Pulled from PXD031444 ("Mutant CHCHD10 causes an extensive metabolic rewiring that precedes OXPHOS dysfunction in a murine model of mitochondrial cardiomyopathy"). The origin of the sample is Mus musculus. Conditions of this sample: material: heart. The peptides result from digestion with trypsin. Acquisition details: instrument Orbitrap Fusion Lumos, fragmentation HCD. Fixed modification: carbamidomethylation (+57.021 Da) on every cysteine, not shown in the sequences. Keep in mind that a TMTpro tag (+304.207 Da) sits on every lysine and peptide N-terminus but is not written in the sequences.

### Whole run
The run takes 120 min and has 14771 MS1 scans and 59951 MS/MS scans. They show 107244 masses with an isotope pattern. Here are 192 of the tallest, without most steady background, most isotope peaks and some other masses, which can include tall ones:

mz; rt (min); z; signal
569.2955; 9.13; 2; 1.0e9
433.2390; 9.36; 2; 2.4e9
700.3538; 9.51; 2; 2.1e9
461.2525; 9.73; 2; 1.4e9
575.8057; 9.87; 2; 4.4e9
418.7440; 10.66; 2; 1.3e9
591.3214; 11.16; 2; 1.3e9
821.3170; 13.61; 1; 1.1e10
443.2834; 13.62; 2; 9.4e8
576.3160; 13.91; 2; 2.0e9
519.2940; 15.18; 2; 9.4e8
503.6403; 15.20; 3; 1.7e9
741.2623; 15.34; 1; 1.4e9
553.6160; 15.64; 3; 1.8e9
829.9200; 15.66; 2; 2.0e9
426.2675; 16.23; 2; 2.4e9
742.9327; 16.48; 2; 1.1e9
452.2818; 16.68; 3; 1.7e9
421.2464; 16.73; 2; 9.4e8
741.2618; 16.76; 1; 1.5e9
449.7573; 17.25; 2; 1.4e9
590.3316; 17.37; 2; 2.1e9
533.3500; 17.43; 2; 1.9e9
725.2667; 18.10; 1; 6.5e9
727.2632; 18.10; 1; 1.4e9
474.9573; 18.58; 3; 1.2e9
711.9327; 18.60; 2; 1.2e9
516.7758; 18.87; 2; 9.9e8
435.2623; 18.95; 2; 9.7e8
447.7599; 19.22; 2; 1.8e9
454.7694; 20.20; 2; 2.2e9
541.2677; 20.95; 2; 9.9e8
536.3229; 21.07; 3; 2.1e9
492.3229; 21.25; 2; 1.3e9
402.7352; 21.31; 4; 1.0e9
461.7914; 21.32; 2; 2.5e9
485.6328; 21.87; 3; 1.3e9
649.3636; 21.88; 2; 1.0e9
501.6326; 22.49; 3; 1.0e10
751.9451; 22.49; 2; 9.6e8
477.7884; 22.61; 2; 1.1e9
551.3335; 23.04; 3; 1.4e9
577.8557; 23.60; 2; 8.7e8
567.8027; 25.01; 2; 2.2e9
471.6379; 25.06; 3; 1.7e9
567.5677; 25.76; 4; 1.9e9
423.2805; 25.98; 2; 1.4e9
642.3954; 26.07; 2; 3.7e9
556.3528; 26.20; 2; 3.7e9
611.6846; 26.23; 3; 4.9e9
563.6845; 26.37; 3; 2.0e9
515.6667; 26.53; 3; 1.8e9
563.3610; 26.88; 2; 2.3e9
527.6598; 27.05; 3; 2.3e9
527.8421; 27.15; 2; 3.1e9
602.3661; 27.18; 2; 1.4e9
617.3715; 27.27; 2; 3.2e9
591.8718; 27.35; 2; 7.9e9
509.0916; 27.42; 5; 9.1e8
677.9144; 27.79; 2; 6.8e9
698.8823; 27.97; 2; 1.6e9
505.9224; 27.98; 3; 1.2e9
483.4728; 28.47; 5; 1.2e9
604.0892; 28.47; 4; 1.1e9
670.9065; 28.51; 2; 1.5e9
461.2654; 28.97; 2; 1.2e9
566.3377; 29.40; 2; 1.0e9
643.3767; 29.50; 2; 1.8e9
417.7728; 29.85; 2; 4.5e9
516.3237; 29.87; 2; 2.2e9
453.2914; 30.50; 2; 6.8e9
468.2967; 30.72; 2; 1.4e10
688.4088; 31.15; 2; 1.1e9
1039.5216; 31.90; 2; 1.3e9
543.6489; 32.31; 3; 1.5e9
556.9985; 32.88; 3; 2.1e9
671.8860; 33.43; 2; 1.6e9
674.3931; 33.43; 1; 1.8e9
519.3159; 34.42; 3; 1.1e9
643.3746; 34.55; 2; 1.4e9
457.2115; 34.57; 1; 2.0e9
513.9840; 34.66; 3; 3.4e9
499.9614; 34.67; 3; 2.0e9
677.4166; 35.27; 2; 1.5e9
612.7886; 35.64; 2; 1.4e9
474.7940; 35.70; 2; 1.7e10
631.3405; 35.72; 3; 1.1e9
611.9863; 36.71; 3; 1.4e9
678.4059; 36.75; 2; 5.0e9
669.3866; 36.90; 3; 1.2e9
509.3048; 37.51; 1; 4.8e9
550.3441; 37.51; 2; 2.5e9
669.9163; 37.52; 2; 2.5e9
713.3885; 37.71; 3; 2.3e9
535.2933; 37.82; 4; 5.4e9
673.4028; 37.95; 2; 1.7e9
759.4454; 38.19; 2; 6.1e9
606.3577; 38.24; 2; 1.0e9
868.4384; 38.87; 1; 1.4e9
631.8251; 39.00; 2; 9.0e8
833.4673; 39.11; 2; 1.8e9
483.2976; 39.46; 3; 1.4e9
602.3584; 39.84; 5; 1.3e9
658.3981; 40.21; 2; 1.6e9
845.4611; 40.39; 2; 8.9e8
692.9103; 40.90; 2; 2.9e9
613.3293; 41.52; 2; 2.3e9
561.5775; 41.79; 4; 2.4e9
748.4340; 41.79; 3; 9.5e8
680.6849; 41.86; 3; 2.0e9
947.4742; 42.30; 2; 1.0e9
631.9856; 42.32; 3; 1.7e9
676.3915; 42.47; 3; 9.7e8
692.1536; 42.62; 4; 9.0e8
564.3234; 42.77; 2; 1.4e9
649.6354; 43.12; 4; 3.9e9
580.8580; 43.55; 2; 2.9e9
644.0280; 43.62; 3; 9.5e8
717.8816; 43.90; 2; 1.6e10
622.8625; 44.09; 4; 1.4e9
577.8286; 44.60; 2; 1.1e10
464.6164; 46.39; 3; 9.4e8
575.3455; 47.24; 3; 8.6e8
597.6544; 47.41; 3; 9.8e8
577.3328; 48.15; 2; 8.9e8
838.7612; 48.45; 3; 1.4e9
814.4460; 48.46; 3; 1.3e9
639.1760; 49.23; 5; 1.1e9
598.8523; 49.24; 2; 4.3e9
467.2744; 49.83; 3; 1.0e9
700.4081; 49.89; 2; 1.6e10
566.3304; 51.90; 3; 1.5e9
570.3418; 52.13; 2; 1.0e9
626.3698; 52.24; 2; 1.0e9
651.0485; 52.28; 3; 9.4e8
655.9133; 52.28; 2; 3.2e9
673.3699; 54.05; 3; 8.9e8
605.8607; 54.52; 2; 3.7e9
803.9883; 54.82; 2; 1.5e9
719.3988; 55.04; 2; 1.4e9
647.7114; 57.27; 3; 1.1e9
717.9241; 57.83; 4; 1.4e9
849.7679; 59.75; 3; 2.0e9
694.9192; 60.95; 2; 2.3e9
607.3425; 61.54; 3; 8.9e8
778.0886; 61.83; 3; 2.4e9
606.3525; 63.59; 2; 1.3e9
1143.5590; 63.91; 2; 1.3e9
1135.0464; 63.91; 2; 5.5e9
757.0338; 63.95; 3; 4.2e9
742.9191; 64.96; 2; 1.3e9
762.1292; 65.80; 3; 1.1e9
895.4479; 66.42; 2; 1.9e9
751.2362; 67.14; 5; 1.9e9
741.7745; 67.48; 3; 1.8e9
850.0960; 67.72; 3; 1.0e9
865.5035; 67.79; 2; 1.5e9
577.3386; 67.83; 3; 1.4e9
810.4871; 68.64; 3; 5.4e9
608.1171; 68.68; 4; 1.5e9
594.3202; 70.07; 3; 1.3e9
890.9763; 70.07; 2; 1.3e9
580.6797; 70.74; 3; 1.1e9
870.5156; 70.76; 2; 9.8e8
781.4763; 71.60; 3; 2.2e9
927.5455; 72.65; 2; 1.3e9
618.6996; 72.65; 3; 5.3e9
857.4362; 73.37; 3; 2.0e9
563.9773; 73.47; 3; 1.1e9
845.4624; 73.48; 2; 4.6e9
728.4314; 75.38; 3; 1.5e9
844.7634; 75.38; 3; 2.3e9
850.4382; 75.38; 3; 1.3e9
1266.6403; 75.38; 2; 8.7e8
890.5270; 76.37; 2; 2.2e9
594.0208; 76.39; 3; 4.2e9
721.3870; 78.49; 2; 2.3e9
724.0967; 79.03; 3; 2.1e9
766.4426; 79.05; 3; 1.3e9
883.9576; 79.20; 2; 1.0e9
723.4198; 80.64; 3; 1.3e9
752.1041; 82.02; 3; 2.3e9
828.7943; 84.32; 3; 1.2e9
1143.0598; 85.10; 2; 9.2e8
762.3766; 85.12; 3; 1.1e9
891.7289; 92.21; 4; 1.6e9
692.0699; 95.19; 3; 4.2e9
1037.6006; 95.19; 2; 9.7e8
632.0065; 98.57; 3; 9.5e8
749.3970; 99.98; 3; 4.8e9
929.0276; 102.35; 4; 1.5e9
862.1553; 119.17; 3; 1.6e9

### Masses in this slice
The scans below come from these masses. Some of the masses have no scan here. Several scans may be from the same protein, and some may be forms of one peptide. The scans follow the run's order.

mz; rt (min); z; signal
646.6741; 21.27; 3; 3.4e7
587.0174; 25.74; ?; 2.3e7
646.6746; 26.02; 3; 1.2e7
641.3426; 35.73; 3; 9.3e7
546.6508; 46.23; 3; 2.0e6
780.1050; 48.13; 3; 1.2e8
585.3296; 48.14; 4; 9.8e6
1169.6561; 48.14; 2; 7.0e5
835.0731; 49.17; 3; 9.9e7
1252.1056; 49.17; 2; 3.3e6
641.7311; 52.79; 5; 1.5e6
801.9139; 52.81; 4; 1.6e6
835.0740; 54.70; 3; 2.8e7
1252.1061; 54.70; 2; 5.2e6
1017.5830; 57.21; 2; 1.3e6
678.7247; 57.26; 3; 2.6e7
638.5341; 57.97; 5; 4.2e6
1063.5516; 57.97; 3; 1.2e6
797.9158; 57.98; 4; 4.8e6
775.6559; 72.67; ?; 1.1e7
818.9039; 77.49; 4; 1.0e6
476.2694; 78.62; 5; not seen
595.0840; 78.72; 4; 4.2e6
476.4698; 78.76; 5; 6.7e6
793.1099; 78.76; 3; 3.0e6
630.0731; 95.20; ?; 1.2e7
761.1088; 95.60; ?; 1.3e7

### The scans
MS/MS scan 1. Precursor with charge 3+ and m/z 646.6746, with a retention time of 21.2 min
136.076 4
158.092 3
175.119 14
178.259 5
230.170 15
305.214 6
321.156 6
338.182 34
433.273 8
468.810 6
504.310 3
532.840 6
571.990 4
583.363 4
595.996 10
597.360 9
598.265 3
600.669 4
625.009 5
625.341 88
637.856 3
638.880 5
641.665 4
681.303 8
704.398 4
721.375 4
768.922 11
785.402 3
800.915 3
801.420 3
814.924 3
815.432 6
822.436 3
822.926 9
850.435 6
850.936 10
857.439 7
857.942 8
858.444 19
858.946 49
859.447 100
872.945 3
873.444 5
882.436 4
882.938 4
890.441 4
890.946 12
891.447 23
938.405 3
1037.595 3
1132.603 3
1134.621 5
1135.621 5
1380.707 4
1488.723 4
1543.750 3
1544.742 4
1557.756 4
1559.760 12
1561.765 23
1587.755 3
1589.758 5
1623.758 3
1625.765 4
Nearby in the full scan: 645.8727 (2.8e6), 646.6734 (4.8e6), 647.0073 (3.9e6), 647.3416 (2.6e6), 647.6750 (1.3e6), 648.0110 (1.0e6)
Identified fragments:
* 136.076 = Y immonium
* 158.092 = y1-17
* 175.119 = y1
* 305.214 = cleaved tag
* 321.156 = y2-17
* 338.182 = y2
* 433.273 = b1
* 468.810 = b3(2+)
* 504.310 = b2
* 532.840 = b4(2+)
* 597.360 = b5(2+)
* 598.265 = y4
* 625.341 = precursor-64(3+)
* 681.303 = y5-64
* 800.915 = b8(2+)
* 801.420 = b8(2+) M+1
* 873.444 = b9-18(2+)
* 938.405 = y7-64
* 1488.723 = y9-17
Potential peptides:
1. QAKQEM(ox)MEYR [98%]
From: Desmin (Des, P31001)

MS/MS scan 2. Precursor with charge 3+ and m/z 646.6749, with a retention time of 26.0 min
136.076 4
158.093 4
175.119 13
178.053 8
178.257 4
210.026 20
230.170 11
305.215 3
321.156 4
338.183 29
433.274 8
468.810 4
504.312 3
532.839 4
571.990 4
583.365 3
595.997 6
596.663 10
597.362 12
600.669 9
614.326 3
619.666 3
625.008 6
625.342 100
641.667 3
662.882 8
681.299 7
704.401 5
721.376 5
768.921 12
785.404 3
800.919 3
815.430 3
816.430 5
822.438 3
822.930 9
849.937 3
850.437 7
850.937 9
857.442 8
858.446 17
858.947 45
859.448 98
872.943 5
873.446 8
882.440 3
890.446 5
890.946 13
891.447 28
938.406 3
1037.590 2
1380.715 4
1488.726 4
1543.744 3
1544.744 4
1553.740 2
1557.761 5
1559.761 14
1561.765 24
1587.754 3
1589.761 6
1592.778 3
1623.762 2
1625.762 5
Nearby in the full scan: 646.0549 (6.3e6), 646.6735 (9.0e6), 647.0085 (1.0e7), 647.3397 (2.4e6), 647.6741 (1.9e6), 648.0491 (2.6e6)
The same precursor as scan 1, but 5 min later. A modification may sit on another residue here, which would move the fragments between the two sites. Recurring here: that scan's b1, b2, b3(2+), b4(2+), b5(2+), b8(2+), y1 and y2.
Identified fragments:
* 136.076 = Y immonium
* 158.093 = y1-17
* 175.119 = y1
* 305.215 = cleaved tag
* 321.156 = y2-17
* 338.183 = y2
* 433.274 = b1
* 468.810 = b3(2+)
* 504.312 = b2
* 532.839 = b4(2+)
* 597.362 = b5(2+)
* 625.342 = precursor-64(3+)
* 662.882 = b6(2+)
* 681.299 = y5-64
* 800.919 = b8(2+)
* 873.446 = b9-18(2+)
* 938.406 = y7-64
* 1488.726 = y9-17
Potential peptides:
1. QAKQEMM(ox)EYR [85%]
2. QAKQEM(ox)MEYR [15%]
These differ only in where the modification sits.
From: Desmin (Des, P31001)

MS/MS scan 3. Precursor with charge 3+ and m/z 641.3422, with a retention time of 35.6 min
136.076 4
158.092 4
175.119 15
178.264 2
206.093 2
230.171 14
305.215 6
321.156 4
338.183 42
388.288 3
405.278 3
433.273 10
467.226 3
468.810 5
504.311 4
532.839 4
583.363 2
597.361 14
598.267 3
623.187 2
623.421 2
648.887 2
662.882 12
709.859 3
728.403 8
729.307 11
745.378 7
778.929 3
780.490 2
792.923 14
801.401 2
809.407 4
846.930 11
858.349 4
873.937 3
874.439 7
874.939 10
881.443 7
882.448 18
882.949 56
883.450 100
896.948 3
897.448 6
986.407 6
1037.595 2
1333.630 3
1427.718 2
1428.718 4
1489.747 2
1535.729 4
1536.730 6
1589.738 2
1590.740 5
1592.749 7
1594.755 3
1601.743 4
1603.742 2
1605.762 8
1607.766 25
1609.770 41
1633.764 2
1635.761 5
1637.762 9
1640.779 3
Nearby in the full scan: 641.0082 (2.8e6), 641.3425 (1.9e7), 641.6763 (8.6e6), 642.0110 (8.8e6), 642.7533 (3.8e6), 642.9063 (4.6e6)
Compared with scan 1, the neutral mass is about 16.00 Da lighter. Shared peaks include scan 1's b1, b2, b3(2+), b4(2+), b5(2+), y1, y2 and y4. Shifted by that mass, divided by the ion's charge: scan 1's b8(2+) to 792.923.
Identified fragments:
* 136.076 = Y immonium
* 158.092 = y1-17
* 175.119 = y1
* 305.215 = cleaved tag
* 321.156 = y2-17
* 338.183 = y2
* 405.278 = a1
* 433.273 = b1
* 467.226 = y3
* 468.810 = b3(2+)
* 504.311 = b2
* 532.839 = b4(2+)
* 597.361 = b5(2+)
* 598.267 = y4
* 662.882 = b6(2+)
* 709.859 = y8(2+)
* 728.403 = b7(2+)
* 729.307 = y5
* 745.378 = y9(2+)
* 792.923 = b8(2+)
* 858.349 = y6
* 986.407 = y7
* 1489.747 = y9
Potential peptides:
1. QAKQEMMEYR [99%]
From: Desmin (Des, P31001)

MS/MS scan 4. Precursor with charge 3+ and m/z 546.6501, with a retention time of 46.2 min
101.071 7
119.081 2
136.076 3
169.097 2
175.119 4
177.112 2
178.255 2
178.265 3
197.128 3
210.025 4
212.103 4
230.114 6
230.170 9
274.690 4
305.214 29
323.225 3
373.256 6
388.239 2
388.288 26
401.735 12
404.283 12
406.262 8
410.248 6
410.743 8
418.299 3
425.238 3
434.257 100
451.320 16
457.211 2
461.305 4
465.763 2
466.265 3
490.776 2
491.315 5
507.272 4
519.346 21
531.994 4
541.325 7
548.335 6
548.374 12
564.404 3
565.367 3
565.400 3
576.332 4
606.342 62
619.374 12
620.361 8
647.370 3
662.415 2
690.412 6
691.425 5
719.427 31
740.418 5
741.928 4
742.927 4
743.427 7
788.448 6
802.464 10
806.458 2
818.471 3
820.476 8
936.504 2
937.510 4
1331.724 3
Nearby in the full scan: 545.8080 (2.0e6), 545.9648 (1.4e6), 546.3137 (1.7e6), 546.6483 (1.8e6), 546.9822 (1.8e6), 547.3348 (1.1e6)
Identified fragments:
* 101.071 = Q immonium
* 305.214 = cleaved tag
* 404.283 = b1
* 451.320 = y1
* 491.315 = b2
* 548.335 = y2
* 606.342 = b3
* 619.374 = y3
* 690.412 = y4
* 719.427 = b4
* 802.464 = b5-18
* 818.471 = y5
* 820.476 = b5
Potential peptides:
1. VSDLTQAAN(-nh3)K [70%]
From: Desmin (Des, P31001), if the peptide is right

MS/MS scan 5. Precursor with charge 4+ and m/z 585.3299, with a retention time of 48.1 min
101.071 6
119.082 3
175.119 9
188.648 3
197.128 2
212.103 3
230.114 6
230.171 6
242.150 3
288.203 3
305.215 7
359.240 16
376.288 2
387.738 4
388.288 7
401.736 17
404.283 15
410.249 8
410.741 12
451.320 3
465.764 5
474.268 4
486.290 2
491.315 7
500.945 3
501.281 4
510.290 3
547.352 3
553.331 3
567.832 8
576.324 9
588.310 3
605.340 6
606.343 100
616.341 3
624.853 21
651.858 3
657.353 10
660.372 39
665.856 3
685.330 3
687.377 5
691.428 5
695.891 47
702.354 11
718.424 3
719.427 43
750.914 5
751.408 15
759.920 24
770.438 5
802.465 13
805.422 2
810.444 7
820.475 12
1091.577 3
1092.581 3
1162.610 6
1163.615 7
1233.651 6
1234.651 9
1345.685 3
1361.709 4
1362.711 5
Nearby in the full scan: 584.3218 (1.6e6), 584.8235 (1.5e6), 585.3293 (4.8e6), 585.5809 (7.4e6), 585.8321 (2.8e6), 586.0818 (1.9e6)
Identified fragments:
* 101.071 = Q immonium
* 175.119 = y1
* 212.103 = TQ-18 internal
* 230.114 = TQ internal
* 288.203 = y2
* 305.215 = cleaved tag
* 359.240 = y3
* 376.288 = a1
* 404.283 = b1
* 474.268 = y4
* 491.315 = b2
* 547.352 = NK internal
* 567.832 = y7(2+)
* 588.310 = y5
* 606.343 = b3
* 616.341 = y8-17(2+)
* 624.853 = y8(2+)
* 651.858 = y9-17(2+)
* 660.372 = y9(2+)
* 685.330 = y6-17
* 687.377 = y10-17(2+)
* 691.428 = a4
* 695.891 = y10(2+)
* 702.354 = y6
* 719.427 = b4
* 750.914 = y11-18(2+)
* 751.408 = y11-17(2+)
* 759.920 = y11(2+)
* 802.465 = b5-18
* 810.444 = y12(2+)
* 820.475 = b5
Potential peptides:
1. VSDLTQAANKNNDALR [99%]
From: Desmin (Des, P31001)

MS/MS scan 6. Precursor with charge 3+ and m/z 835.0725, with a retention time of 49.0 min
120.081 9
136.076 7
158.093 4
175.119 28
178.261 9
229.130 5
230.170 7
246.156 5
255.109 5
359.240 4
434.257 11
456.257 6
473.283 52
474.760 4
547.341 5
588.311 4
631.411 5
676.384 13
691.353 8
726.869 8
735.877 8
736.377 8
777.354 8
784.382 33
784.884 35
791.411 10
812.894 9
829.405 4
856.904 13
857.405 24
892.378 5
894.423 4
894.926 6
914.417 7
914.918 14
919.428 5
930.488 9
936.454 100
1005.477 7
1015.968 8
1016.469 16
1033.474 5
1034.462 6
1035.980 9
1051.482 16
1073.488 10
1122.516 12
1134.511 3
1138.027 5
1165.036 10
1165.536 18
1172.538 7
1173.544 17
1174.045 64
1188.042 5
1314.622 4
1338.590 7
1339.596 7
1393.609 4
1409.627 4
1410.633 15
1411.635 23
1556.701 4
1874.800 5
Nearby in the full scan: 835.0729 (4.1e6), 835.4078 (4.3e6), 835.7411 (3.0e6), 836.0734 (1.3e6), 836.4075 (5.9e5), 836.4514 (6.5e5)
Identified fragments:
* 120.081 = F immonium
* 136.076 = Y immonium
* 158.093 = y1-17
* 175.119 = y1
* 229.130 = y2-17
* 246.156 = y2
* 359.240 = y3
* 434.257 = b1
* 456.257 = y4-17
* 473.283 = y4
* 547.341 = b2
* 588.311 = y5
* 676.384 = b3
* 691.353 = b9(2+)
* 726.869 = b10(2+)
* 784.382 = b11(2+)
* 784.884 = b11(2+) M+1
* 791.411 = b4
* 812.894 = b12(2+)
* 829.405 = precursor-17(3+)
* 856.904 = y15(2+)
* 857.405 = y15(2+) M+1
* 894.423 = b13(2+)
* 894.926 = b13(2+) M+1
* 914.417 = y16(2+)
* 914.918 = y16(2+) M+1
* 919.428 = y8-17
* 930.488 = b5-17
* 936.454 = y8
* 1015.968 = b15(2+)
* 1016.469 = b15(2+) M+1
* 1033.474 = y9-18
* 1034.462 = y9-17
* 1051.482 = y9
* 1122.516 = y10
* 1338.590 = y12
* 1339.596 = y12 M+1
* 1409.627 = y13
* 1556.701 = y14
Potential peptides:
1. ELEDRFASEAN(deam)GYQDNIAR [99%]
From: Desmin (Des, P31001)

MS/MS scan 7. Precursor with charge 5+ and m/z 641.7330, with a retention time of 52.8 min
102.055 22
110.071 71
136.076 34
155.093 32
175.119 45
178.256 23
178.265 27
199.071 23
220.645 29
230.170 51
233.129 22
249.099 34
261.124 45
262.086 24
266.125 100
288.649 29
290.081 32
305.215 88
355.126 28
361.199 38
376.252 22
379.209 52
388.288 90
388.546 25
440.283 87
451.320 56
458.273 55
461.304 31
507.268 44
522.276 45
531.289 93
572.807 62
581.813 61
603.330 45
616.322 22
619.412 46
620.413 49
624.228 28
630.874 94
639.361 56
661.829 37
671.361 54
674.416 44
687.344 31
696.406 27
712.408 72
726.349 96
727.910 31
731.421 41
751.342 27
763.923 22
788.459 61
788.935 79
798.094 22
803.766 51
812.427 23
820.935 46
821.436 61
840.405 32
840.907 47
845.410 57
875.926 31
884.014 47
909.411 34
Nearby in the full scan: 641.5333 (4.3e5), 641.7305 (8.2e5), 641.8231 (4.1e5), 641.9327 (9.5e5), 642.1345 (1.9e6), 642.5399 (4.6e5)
Identified fragments:
* 102.055 = E immonium
* 110.071 = H immonium
* 136.076 = Y immonium
* 175.119 = y1
* 305.215 = cleaved tag
* 458.273 = y4-64
* 522.276 = y4
* 531.289 = b6(2+)
* 572.807 = b7-18(2+)
* 581.813 = b7(2+)
* 639.361 = y9-64(2+)
* 661.829 = b8(2+)
* 671.361 = y9(2+)
* 687.344 = y6-64
* 726.349 = b9(2+)
* 727.910 = y10(2+)
* 751.342 = y6
* 788.935 = y12-64(2+)
* 812.427 = y12-17(2+)
* 820.935 = y12(2+)
* 821.436 = y12(2+) M+1
* 840.405 = b11(2+)
* 840.907 = b11(2+) M+1
* 845.410 = y8-64
* 875.926 = b12(2+)
* 909.411 = y8
Potential peptides:
1. HQIQSYTCEIDALKGTNDSLM(ox)R [99%]
From: Desmin (Des, P31001)

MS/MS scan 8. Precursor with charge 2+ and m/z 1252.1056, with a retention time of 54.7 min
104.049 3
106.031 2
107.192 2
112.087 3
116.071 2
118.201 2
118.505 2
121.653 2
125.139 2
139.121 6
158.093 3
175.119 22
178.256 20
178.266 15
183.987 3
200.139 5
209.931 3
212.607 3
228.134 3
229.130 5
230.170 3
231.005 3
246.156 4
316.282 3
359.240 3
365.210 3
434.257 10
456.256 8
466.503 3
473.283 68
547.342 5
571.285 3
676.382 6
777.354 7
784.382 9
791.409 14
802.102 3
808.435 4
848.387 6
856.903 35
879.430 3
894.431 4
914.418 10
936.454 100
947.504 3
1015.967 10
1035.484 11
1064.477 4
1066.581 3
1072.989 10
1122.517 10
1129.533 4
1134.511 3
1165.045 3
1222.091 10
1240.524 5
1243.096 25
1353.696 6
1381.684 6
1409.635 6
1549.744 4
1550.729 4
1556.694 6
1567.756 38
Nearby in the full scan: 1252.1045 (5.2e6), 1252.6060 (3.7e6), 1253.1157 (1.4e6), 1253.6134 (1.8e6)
Same neutral mass as scan 6, at another charge, but 6 min later. The peaks in common include that scan's y3, y4, y8, y10, y13, y14, y15(2+) and y16(2+).
Identified fragments:
* 112.087 = R-17 immonium
* 158.093 = y1-17
* 175.119 = y1
* 200.139 = NI-28 internal
* 228.134 = NI internal
* 229.130 = y2-17
* 246.156 = y2
* 359.240 = y3
* 434.257 = b1
* 456.256 = y4-17
* 473.283 = y4
* 547.342 = b2
* 571.285 = y5-17
* 676.382 = b3
* 784.382 = b11(2+)
* 791.409 = b4
* 848.387 = y15-17(2+)
* 856.903 = y15(2+)
* 879.430 = y7
* 894.431 = b13(2+)
* 914.418 = y16(2+)
* 936.454 = y8
* 947.504 = b5
* 1015.967 = b15(2+)
* 1035.484 = y18(2+)
* 1064.477 = b16-17(2+)
* 1072.989 = b16(2+)
* 1122.517 = y10
* 1129.533 = b17(2+)
* 1165.045 = b18(2+)
* 1243.096 = precursor-18(2+)
* 1353.696 = a9
* 1381.684 = b9
* 1409.635 = y13
* 1549.744 = b11-18
* 1550.729 = b11-17
* 1556.694 = y14
* 1567.756 = b11
Potential peptides:
1. ELEDRFASEAN(deam)GYQDNIAR [99%]
From: Desmin (Des, P31001)

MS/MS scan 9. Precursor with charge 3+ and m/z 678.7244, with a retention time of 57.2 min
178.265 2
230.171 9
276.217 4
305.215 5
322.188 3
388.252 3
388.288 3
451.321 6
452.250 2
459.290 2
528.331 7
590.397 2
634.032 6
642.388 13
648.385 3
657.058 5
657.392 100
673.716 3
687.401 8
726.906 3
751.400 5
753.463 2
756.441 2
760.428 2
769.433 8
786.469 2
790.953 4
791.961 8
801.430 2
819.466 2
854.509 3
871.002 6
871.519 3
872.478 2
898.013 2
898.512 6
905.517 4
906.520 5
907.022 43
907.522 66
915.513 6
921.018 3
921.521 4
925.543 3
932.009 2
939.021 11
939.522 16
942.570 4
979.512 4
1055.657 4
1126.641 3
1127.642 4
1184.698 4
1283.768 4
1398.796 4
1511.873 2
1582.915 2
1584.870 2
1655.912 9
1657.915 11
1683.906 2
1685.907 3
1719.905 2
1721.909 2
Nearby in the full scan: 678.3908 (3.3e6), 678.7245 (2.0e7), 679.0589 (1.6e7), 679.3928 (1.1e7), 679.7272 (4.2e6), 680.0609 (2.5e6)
Identified fragments:
* 305.215 = cleaved tag
* 451.321 = y1
* 452.250 = b1
* 459.290 = b2-64
* 528.331 = y6(2+)
* 590.397 = y2-17
* 642.388 = y8(2+)
* 657.392 = precursor-64(3+)
* 687.401 = b4-64
* 751.400 = b4
* 753.463 = y3-17
* 756.441 = y10(2+)
* 786.469 = b5-64
* 791.961 = y11(2+)
* 854.509 = y4-17
* 915.513 = b6-64
* 925.543 = y5-17
* 942.570 = y5
* 979.512 = b6
* 1055.657 = y6
* 1184.698 = y7
* 1283.768 = y8
* 1398.796 = y9
* 1511.873 = y10
* 1582.915 = y11
Potential peptides:
1. M(ox)ALDVEIATYRK [99%]
From: Desmin (Des, P31001)

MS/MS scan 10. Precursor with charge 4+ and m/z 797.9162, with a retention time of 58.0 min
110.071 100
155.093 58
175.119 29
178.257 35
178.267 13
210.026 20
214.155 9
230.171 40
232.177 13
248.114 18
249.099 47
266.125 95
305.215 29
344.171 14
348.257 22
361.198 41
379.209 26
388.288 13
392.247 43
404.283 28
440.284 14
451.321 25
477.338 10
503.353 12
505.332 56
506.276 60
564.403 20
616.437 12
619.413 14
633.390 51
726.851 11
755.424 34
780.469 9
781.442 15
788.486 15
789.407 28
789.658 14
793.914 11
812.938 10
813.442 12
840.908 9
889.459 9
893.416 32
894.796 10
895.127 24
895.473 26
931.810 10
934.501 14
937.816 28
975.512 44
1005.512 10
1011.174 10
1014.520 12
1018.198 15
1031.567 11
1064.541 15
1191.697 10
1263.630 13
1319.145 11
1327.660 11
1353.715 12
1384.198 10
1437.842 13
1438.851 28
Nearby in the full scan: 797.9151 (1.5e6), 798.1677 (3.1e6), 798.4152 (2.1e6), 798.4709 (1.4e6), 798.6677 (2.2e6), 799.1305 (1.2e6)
Relative to scan 7, this peptide measures about 15.99 Da lighter. Shared peaks include scan 7's y1. Shifted by that mass, divided by the ion's charge: scan 7's y4 to 506.276, y8 to 893.416, y12(2+) to 812.938.
Identified fragments:
* 110.071 = H immonium
* 175.119 = y1
* 305.215 = cleaved tag
* 506.276 = y4
* 755.424 = y11(2+)
* 812.938 = y12(2+)
* 813.442 = y12(2+) M+1
* 893.416 = y8
* 895.127 = b18(3+)
* 1005.512 = b21(3+)
* 1064.541 = y16(2+)
Potential peptides:
1. HQIQSYTCEIDALKGTNDSLMR [90%]
From: Desmin (Des, P31001)

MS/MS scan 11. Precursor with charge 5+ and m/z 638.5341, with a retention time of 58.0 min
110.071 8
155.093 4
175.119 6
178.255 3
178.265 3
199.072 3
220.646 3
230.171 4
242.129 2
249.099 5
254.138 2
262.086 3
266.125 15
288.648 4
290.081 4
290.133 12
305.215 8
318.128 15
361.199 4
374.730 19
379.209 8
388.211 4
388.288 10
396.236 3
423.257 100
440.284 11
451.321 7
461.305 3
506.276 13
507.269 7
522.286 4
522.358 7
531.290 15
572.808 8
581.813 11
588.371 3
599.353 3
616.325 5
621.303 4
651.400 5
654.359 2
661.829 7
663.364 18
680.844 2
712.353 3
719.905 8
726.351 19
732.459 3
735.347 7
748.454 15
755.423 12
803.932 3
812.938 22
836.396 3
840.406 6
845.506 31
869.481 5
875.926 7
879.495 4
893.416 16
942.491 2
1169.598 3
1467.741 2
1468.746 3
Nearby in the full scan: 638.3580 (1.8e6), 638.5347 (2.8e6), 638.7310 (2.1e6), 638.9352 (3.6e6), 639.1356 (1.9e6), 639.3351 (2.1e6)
The same neutral mass as scan 10, in a different charge state and at about the same time. Recurring here: that scan's y1, y4, y8, y11(2+) and y12(2+).
Identified fragments:
* 110.071 = H immonium
* 175.119 = y1
* 305.215 = cleaved tag
* 506.276 = y4
* 522.286 = b6-18(2+)
* 531.290 = b6(2+)
* 572.808 = b7-18(2+)
* 581.813 = b7(2+)
* 621.303 = y5
* 654.359 = y9-18(2+)
* 661.829 = b8(2+)
* 663.364 = y9(2+)
* 719.905 = y10(2+)
* 726.351 = b9(2+)
* 732.459 = DALK internal
* 735.347 = y6
* 755.423 = y11(2+)
* 803.932 = y12-18(2+)
* 812.938 = y12(2+)
* 836.396 = y7
* 840.406 = b11(2+)
* 869.481 = y13(2+)
* 875.926 = b12(2+)
* 893.416 = y8
Potential peptides:
1. HQIQSYTCEIDALKGTNDSLMR [99%]
From: Desmin (Des, P31001)

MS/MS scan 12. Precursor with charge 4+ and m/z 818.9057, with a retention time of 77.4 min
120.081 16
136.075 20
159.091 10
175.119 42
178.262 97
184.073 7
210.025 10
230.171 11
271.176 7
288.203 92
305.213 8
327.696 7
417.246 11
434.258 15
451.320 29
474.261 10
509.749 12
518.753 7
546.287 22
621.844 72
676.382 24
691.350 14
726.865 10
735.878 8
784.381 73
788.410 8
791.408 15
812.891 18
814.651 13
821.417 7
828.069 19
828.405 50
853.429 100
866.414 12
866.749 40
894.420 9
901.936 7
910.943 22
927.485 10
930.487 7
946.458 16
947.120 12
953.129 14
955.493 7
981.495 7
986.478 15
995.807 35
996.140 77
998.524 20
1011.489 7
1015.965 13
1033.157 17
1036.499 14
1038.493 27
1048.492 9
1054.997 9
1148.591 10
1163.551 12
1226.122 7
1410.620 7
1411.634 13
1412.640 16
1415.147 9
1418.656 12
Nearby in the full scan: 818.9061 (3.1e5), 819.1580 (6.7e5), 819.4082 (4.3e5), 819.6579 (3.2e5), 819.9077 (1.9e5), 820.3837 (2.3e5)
Relative to scan 8, this peptide measures about 769.40 Da heavier. Recurring here: scan 8's b1, b3, b4, b11(2+), b13(2+), b15(2+) and y1.
Identified fragments:
* 120.081 = F immonium
* 136.075 = Y immonium
* 175.119 = y1
* 271.176 = y2-17
* 288.203 = y2
* 305.213 = cleaved tag
* 417.246 = y3
* 434.258 = b1
* 474.261 = b5(2+)
* 546.287 = y4
* 621.844 = y10(2+)
* 676.382 = b3
* 691.350 = b9(2+)
* 726.865 = b10(2+)
* 784.381 = b11(2+)
* 788.410 = y6
* 791.408 = b4
* 812.891 = b12(2+)
* 814.651 = precursor-17(4+)
* 828.069 = y21(3+)
* 828.405 = y21(3+) M+1
* 853.429 = y14(2+)
* 866.414 = y22(3+)
* 894.420 = b13(2+)
* 901.936 = y15-18(2+)
* 910.943 = y15(2+)
* 927.485 = y7-17
* 930.487 = b5-17
* 946.458 = y16(2+)
* 947.120 = y24(3+)
* 995.807 = b23(3+)
* 996.140 = b23(3+) M+1
* 998.524 = y8-17
* 1015.965 = b15(2+)
* 1148.591 = b7-17
* 1163.551 = y20(2+)
Potential peptides:
1. ELEDRFASEAN(deam)GYQDNIARLEEEIR [99%]
From: Desmin (Des, P31001)

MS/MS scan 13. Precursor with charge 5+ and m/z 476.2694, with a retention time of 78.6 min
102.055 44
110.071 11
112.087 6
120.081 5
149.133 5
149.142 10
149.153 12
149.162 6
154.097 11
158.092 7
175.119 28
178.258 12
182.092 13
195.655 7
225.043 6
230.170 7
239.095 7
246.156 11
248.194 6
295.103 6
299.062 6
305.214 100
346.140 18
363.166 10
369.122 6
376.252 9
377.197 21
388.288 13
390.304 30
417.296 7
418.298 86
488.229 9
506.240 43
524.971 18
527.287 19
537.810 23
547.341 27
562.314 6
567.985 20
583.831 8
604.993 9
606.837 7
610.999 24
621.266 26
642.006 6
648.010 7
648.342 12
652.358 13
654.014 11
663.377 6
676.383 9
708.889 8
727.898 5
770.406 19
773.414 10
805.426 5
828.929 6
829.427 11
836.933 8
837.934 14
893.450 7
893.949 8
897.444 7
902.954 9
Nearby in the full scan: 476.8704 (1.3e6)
Identified fragments:
* 102.055 = E immonium
* 110.071 = H immonium
* 112.087 = R-17 immonium
* 158.092 = y1-17
* 175.119 = y1
* 246.156 = y2
* 305.214 = cleaved tag
* 377.197 = y3
* 390.304 = a1
* 418.298 = b1
* 488.229 = y4-18
* 506.240 = y4
* 524.971 = y10(3+)
* 527.287 = y6(2+)
* 537.810 = b6(2+)
* 547.341 = b2
* 567.985 = y11(3+)
* 583.831 = y7(2+)
* 610.999 = y12(3+)
* 621.266 = y5
* 652.358 = y8(2+)
* 654.014 = y13(3+)
* 676.383 = b3
* 805.426 = b4
Potential peptides:
1. LEEEIRHLKDEMAR [99%]
From: Desmin (Des, P31001)

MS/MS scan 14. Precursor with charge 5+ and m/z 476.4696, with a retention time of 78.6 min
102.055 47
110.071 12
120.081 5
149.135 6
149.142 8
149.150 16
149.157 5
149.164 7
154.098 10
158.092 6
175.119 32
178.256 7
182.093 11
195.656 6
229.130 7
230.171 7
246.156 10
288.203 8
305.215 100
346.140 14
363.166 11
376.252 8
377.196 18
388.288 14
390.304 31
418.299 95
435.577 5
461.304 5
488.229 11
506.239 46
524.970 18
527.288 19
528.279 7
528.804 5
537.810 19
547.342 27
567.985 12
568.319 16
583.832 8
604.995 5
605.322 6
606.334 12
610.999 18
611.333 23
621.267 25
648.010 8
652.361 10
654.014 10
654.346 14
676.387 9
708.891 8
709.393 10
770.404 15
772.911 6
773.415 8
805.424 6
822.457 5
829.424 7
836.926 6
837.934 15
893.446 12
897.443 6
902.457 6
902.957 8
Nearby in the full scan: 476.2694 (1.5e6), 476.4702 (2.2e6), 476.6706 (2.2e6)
Identified fragments:
* 102.055 = E immonium
* 110.071 = H immonium
* 158.092 = y1-17
* 175.119 = y1
* 229.130 = y2-17
* 246.156 = y2
* 305.215 = cleaved tag
* 377.196 = y3
* 390.304 = a1
* 418.299 = b1
* 488.229 = y4-18
* 506.239 = y4
* 524.970 = y10(3+)
* 527.288 = y6(2+)
* 528.279 = EEIR internal
* 528.804 = b6-18(2+)
* 537.810 = b6(2+)
* 547.342 = b2
* 567.985 = y11(3+)
* 568.319 = y11(3+) M+1
* 583.832 = y7(2+)
* 606.334 = b7(2+)
* 610.999 = y12(3+)
* 611.333 = y12(3+) M+1
* 621.267 = y5
* 652.361 = y8(2+)
* 654.014 = y13(3+)
* 654.346 = y13(3+) M+1
* 676.387 = b3
* 805.424 = b4
Potential peptides:
1. LEEEIRHLKDEMAR at M+1 [99%]
From: Desmin (Des, P31001)

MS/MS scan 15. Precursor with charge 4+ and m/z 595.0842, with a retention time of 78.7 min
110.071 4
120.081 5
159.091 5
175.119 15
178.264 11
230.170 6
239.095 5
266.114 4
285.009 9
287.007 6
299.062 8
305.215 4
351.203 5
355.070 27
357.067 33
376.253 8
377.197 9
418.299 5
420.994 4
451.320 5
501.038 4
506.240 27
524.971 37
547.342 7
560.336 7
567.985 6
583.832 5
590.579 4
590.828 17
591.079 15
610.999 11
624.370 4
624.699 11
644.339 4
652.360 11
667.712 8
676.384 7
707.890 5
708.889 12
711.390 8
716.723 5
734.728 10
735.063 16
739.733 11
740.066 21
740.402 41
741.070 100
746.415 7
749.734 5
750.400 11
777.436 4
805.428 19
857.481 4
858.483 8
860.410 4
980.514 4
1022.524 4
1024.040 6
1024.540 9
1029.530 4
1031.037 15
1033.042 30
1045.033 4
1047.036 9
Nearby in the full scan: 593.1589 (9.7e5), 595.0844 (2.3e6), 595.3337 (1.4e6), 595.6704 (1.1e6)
Same neutral mass as scan 13, at another charge and at about the same time. Recurring here: that scan's y1, y3, y4, y7(2+), y8(2+), y10(3+), y11(3+) and y12(3+).
Identified fragments:
* 110.071 = H immonium
* 175.119 = y1
* 305.215 = cleaved tag
* 377.197 = y3
* 418.299 = b1
* 506.240 = y4
* 524.971 = y10(3+)
* 547.342 = b2
* 567.985 = y11(3+)
* 583.832 = y7(2+)
* 590.579 = precursor-18(4+)
* 590.828 = precursor-17(4+)
* 591.079 = precursor-17(4+) M+1
* 610.999 = y12(3+)
* 624.699 = b10(3+)
* 652.360 = y8(2+)
* 667.712 = b11(3+)
* 676.384 = b3
* 711.390 = b12(3+)
* 777.436 = a4
* 805.428 = b4
* 980.514 = y13(2+)
Potential peptides:
1. LEEEIRHLKDEMAR [99%]
From: Desmin (Des, P31001)

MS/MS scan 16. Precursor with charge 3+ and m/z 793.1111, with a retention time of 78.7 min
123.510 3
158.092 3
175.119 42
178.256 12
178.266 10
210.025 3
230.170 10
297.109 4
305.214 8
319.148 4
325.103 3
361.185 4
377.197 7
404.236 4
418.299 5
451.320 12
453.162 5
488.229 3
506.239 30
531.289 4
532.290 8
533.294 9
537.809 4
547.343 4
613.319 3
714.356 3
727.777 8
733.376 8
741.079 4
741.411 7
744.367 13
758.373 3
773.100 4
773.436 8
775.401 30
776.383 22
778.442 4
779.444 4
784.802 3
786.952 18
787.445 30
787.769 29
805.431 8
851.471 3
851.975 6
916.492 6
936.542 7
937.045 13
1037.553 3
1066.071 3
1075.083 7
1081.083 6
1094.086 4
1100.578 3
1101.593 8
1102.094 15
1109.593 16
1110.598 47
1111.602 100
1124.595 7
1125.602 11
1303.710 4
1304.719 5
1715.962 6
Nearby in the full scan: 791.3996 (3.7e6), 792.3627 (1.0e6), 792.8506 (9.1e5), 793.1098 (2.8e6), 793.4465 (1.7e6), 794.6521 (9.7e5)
The same neutral mass as scan 13, in a different charge state and at about the same time. Recurring here: scan 13's b1, b2, b4, b6(2+), y1, y3 and y4.
Identified fragments:
* 158.092 = y1-17
* 175.119 = y1
* 305.214 = cleaved tag
* 377.197 = y3
* 418.299 = b1
* 488.229 = y4-18
* 506.239 = y4
* 537.809 = b6(2+)
* 547.343 = b2
* 778.442 = y10-17(2+)
* 786.952 = y10(2+)
* 805.431 = b4
* 851.471 = y11(2+)
* 851.975 = y11(2+) M+1
* 936.542 = b10(2+)
* 937.045 = b10(2+) M+1
* 1303.710 = y8
* 1304.719 = y8 M+1
Potential peptides:
1. LEEEIRHLKDEMAR [99%]
From: Desmin (Des, P31001)

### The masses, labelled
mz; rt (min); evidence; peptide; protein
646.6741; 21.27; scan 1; QAKQEM(ox)MEYR; Des
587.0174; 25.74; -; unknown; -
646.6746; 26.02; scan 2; QAKQEMM(ox)EYR (site uncertain); Des
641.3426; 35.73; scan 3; QAKQEMMEYR; Des
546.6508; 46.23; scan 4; VSDLTQAAN(-nh3)K (uncertain); Des, if the peptide is right
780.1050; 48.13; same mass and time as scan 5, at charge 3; VSDLTQAANKNNDALR; Des
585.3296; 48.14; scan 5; VSDLTQAANKNNDALR; Des
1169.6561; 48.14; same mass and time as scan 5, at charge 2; VSDLTQAANKNNDALR; Des
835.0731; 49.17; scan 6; ELEDRFASEAN(deam)GYQDNIAR; Des
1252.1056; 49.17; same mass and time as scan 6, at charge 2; ELEDRFASEAN(deam)GYQDNIAR; Des
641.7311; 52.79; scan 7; HQIQSYTCEIDALKGTNDSLM(ox)R; Des
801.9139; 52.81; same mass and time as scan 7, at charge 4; HQIQSYTCEIDALKGTNDSLM(ox)R; Des
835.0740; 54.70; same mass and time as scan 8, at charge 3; ELEDRFASEAN(deam)GYQDNIAR; Des
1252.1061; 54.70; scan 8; ELEDRFASEAN(deam)GYQDNIAR; Des
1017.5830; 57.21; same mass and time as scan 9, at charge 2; M(ox)ALDVEIATYRK; Des
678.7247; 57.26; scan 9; M(ox)ALDVEIATYRK; Des
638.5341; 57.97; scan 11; HQIQSYTCEIDALKGTNDSLMR; Des
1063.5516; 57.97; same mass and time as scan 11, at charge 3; HQIQSYTCEIDALKGTNDSLMR; Des
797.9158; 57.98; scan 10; HQIQSYTCEIDALKGTNDSLMR; Des
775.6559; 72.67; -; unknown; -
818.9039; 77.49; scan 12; ELEDRFASEAN(deam)GYQDNIARLEEEIR; Des
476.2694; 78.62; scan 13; LEEEIRHLKDEMAR; Des
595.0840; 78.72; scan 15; LEEEIRHLKDEMAR; Des
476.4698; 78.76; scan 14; LEEEIRHLKDEMAR at M+1; Des
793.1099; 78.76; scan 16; LEEEIRHLKDEMAR; Des
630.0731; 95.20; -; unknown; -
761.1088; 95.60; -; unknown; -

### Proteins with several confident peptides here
- Scans 1, 2, 3, 5, 6, 7, 8, 9, 10, 11, 12, 13, 14, 15 and 16: 7 peptides of Desmin (Des, P31001). These scans cover residues 299-346, 350-382 and 395-406 of its 469 residues. Scan 4 may belong here too.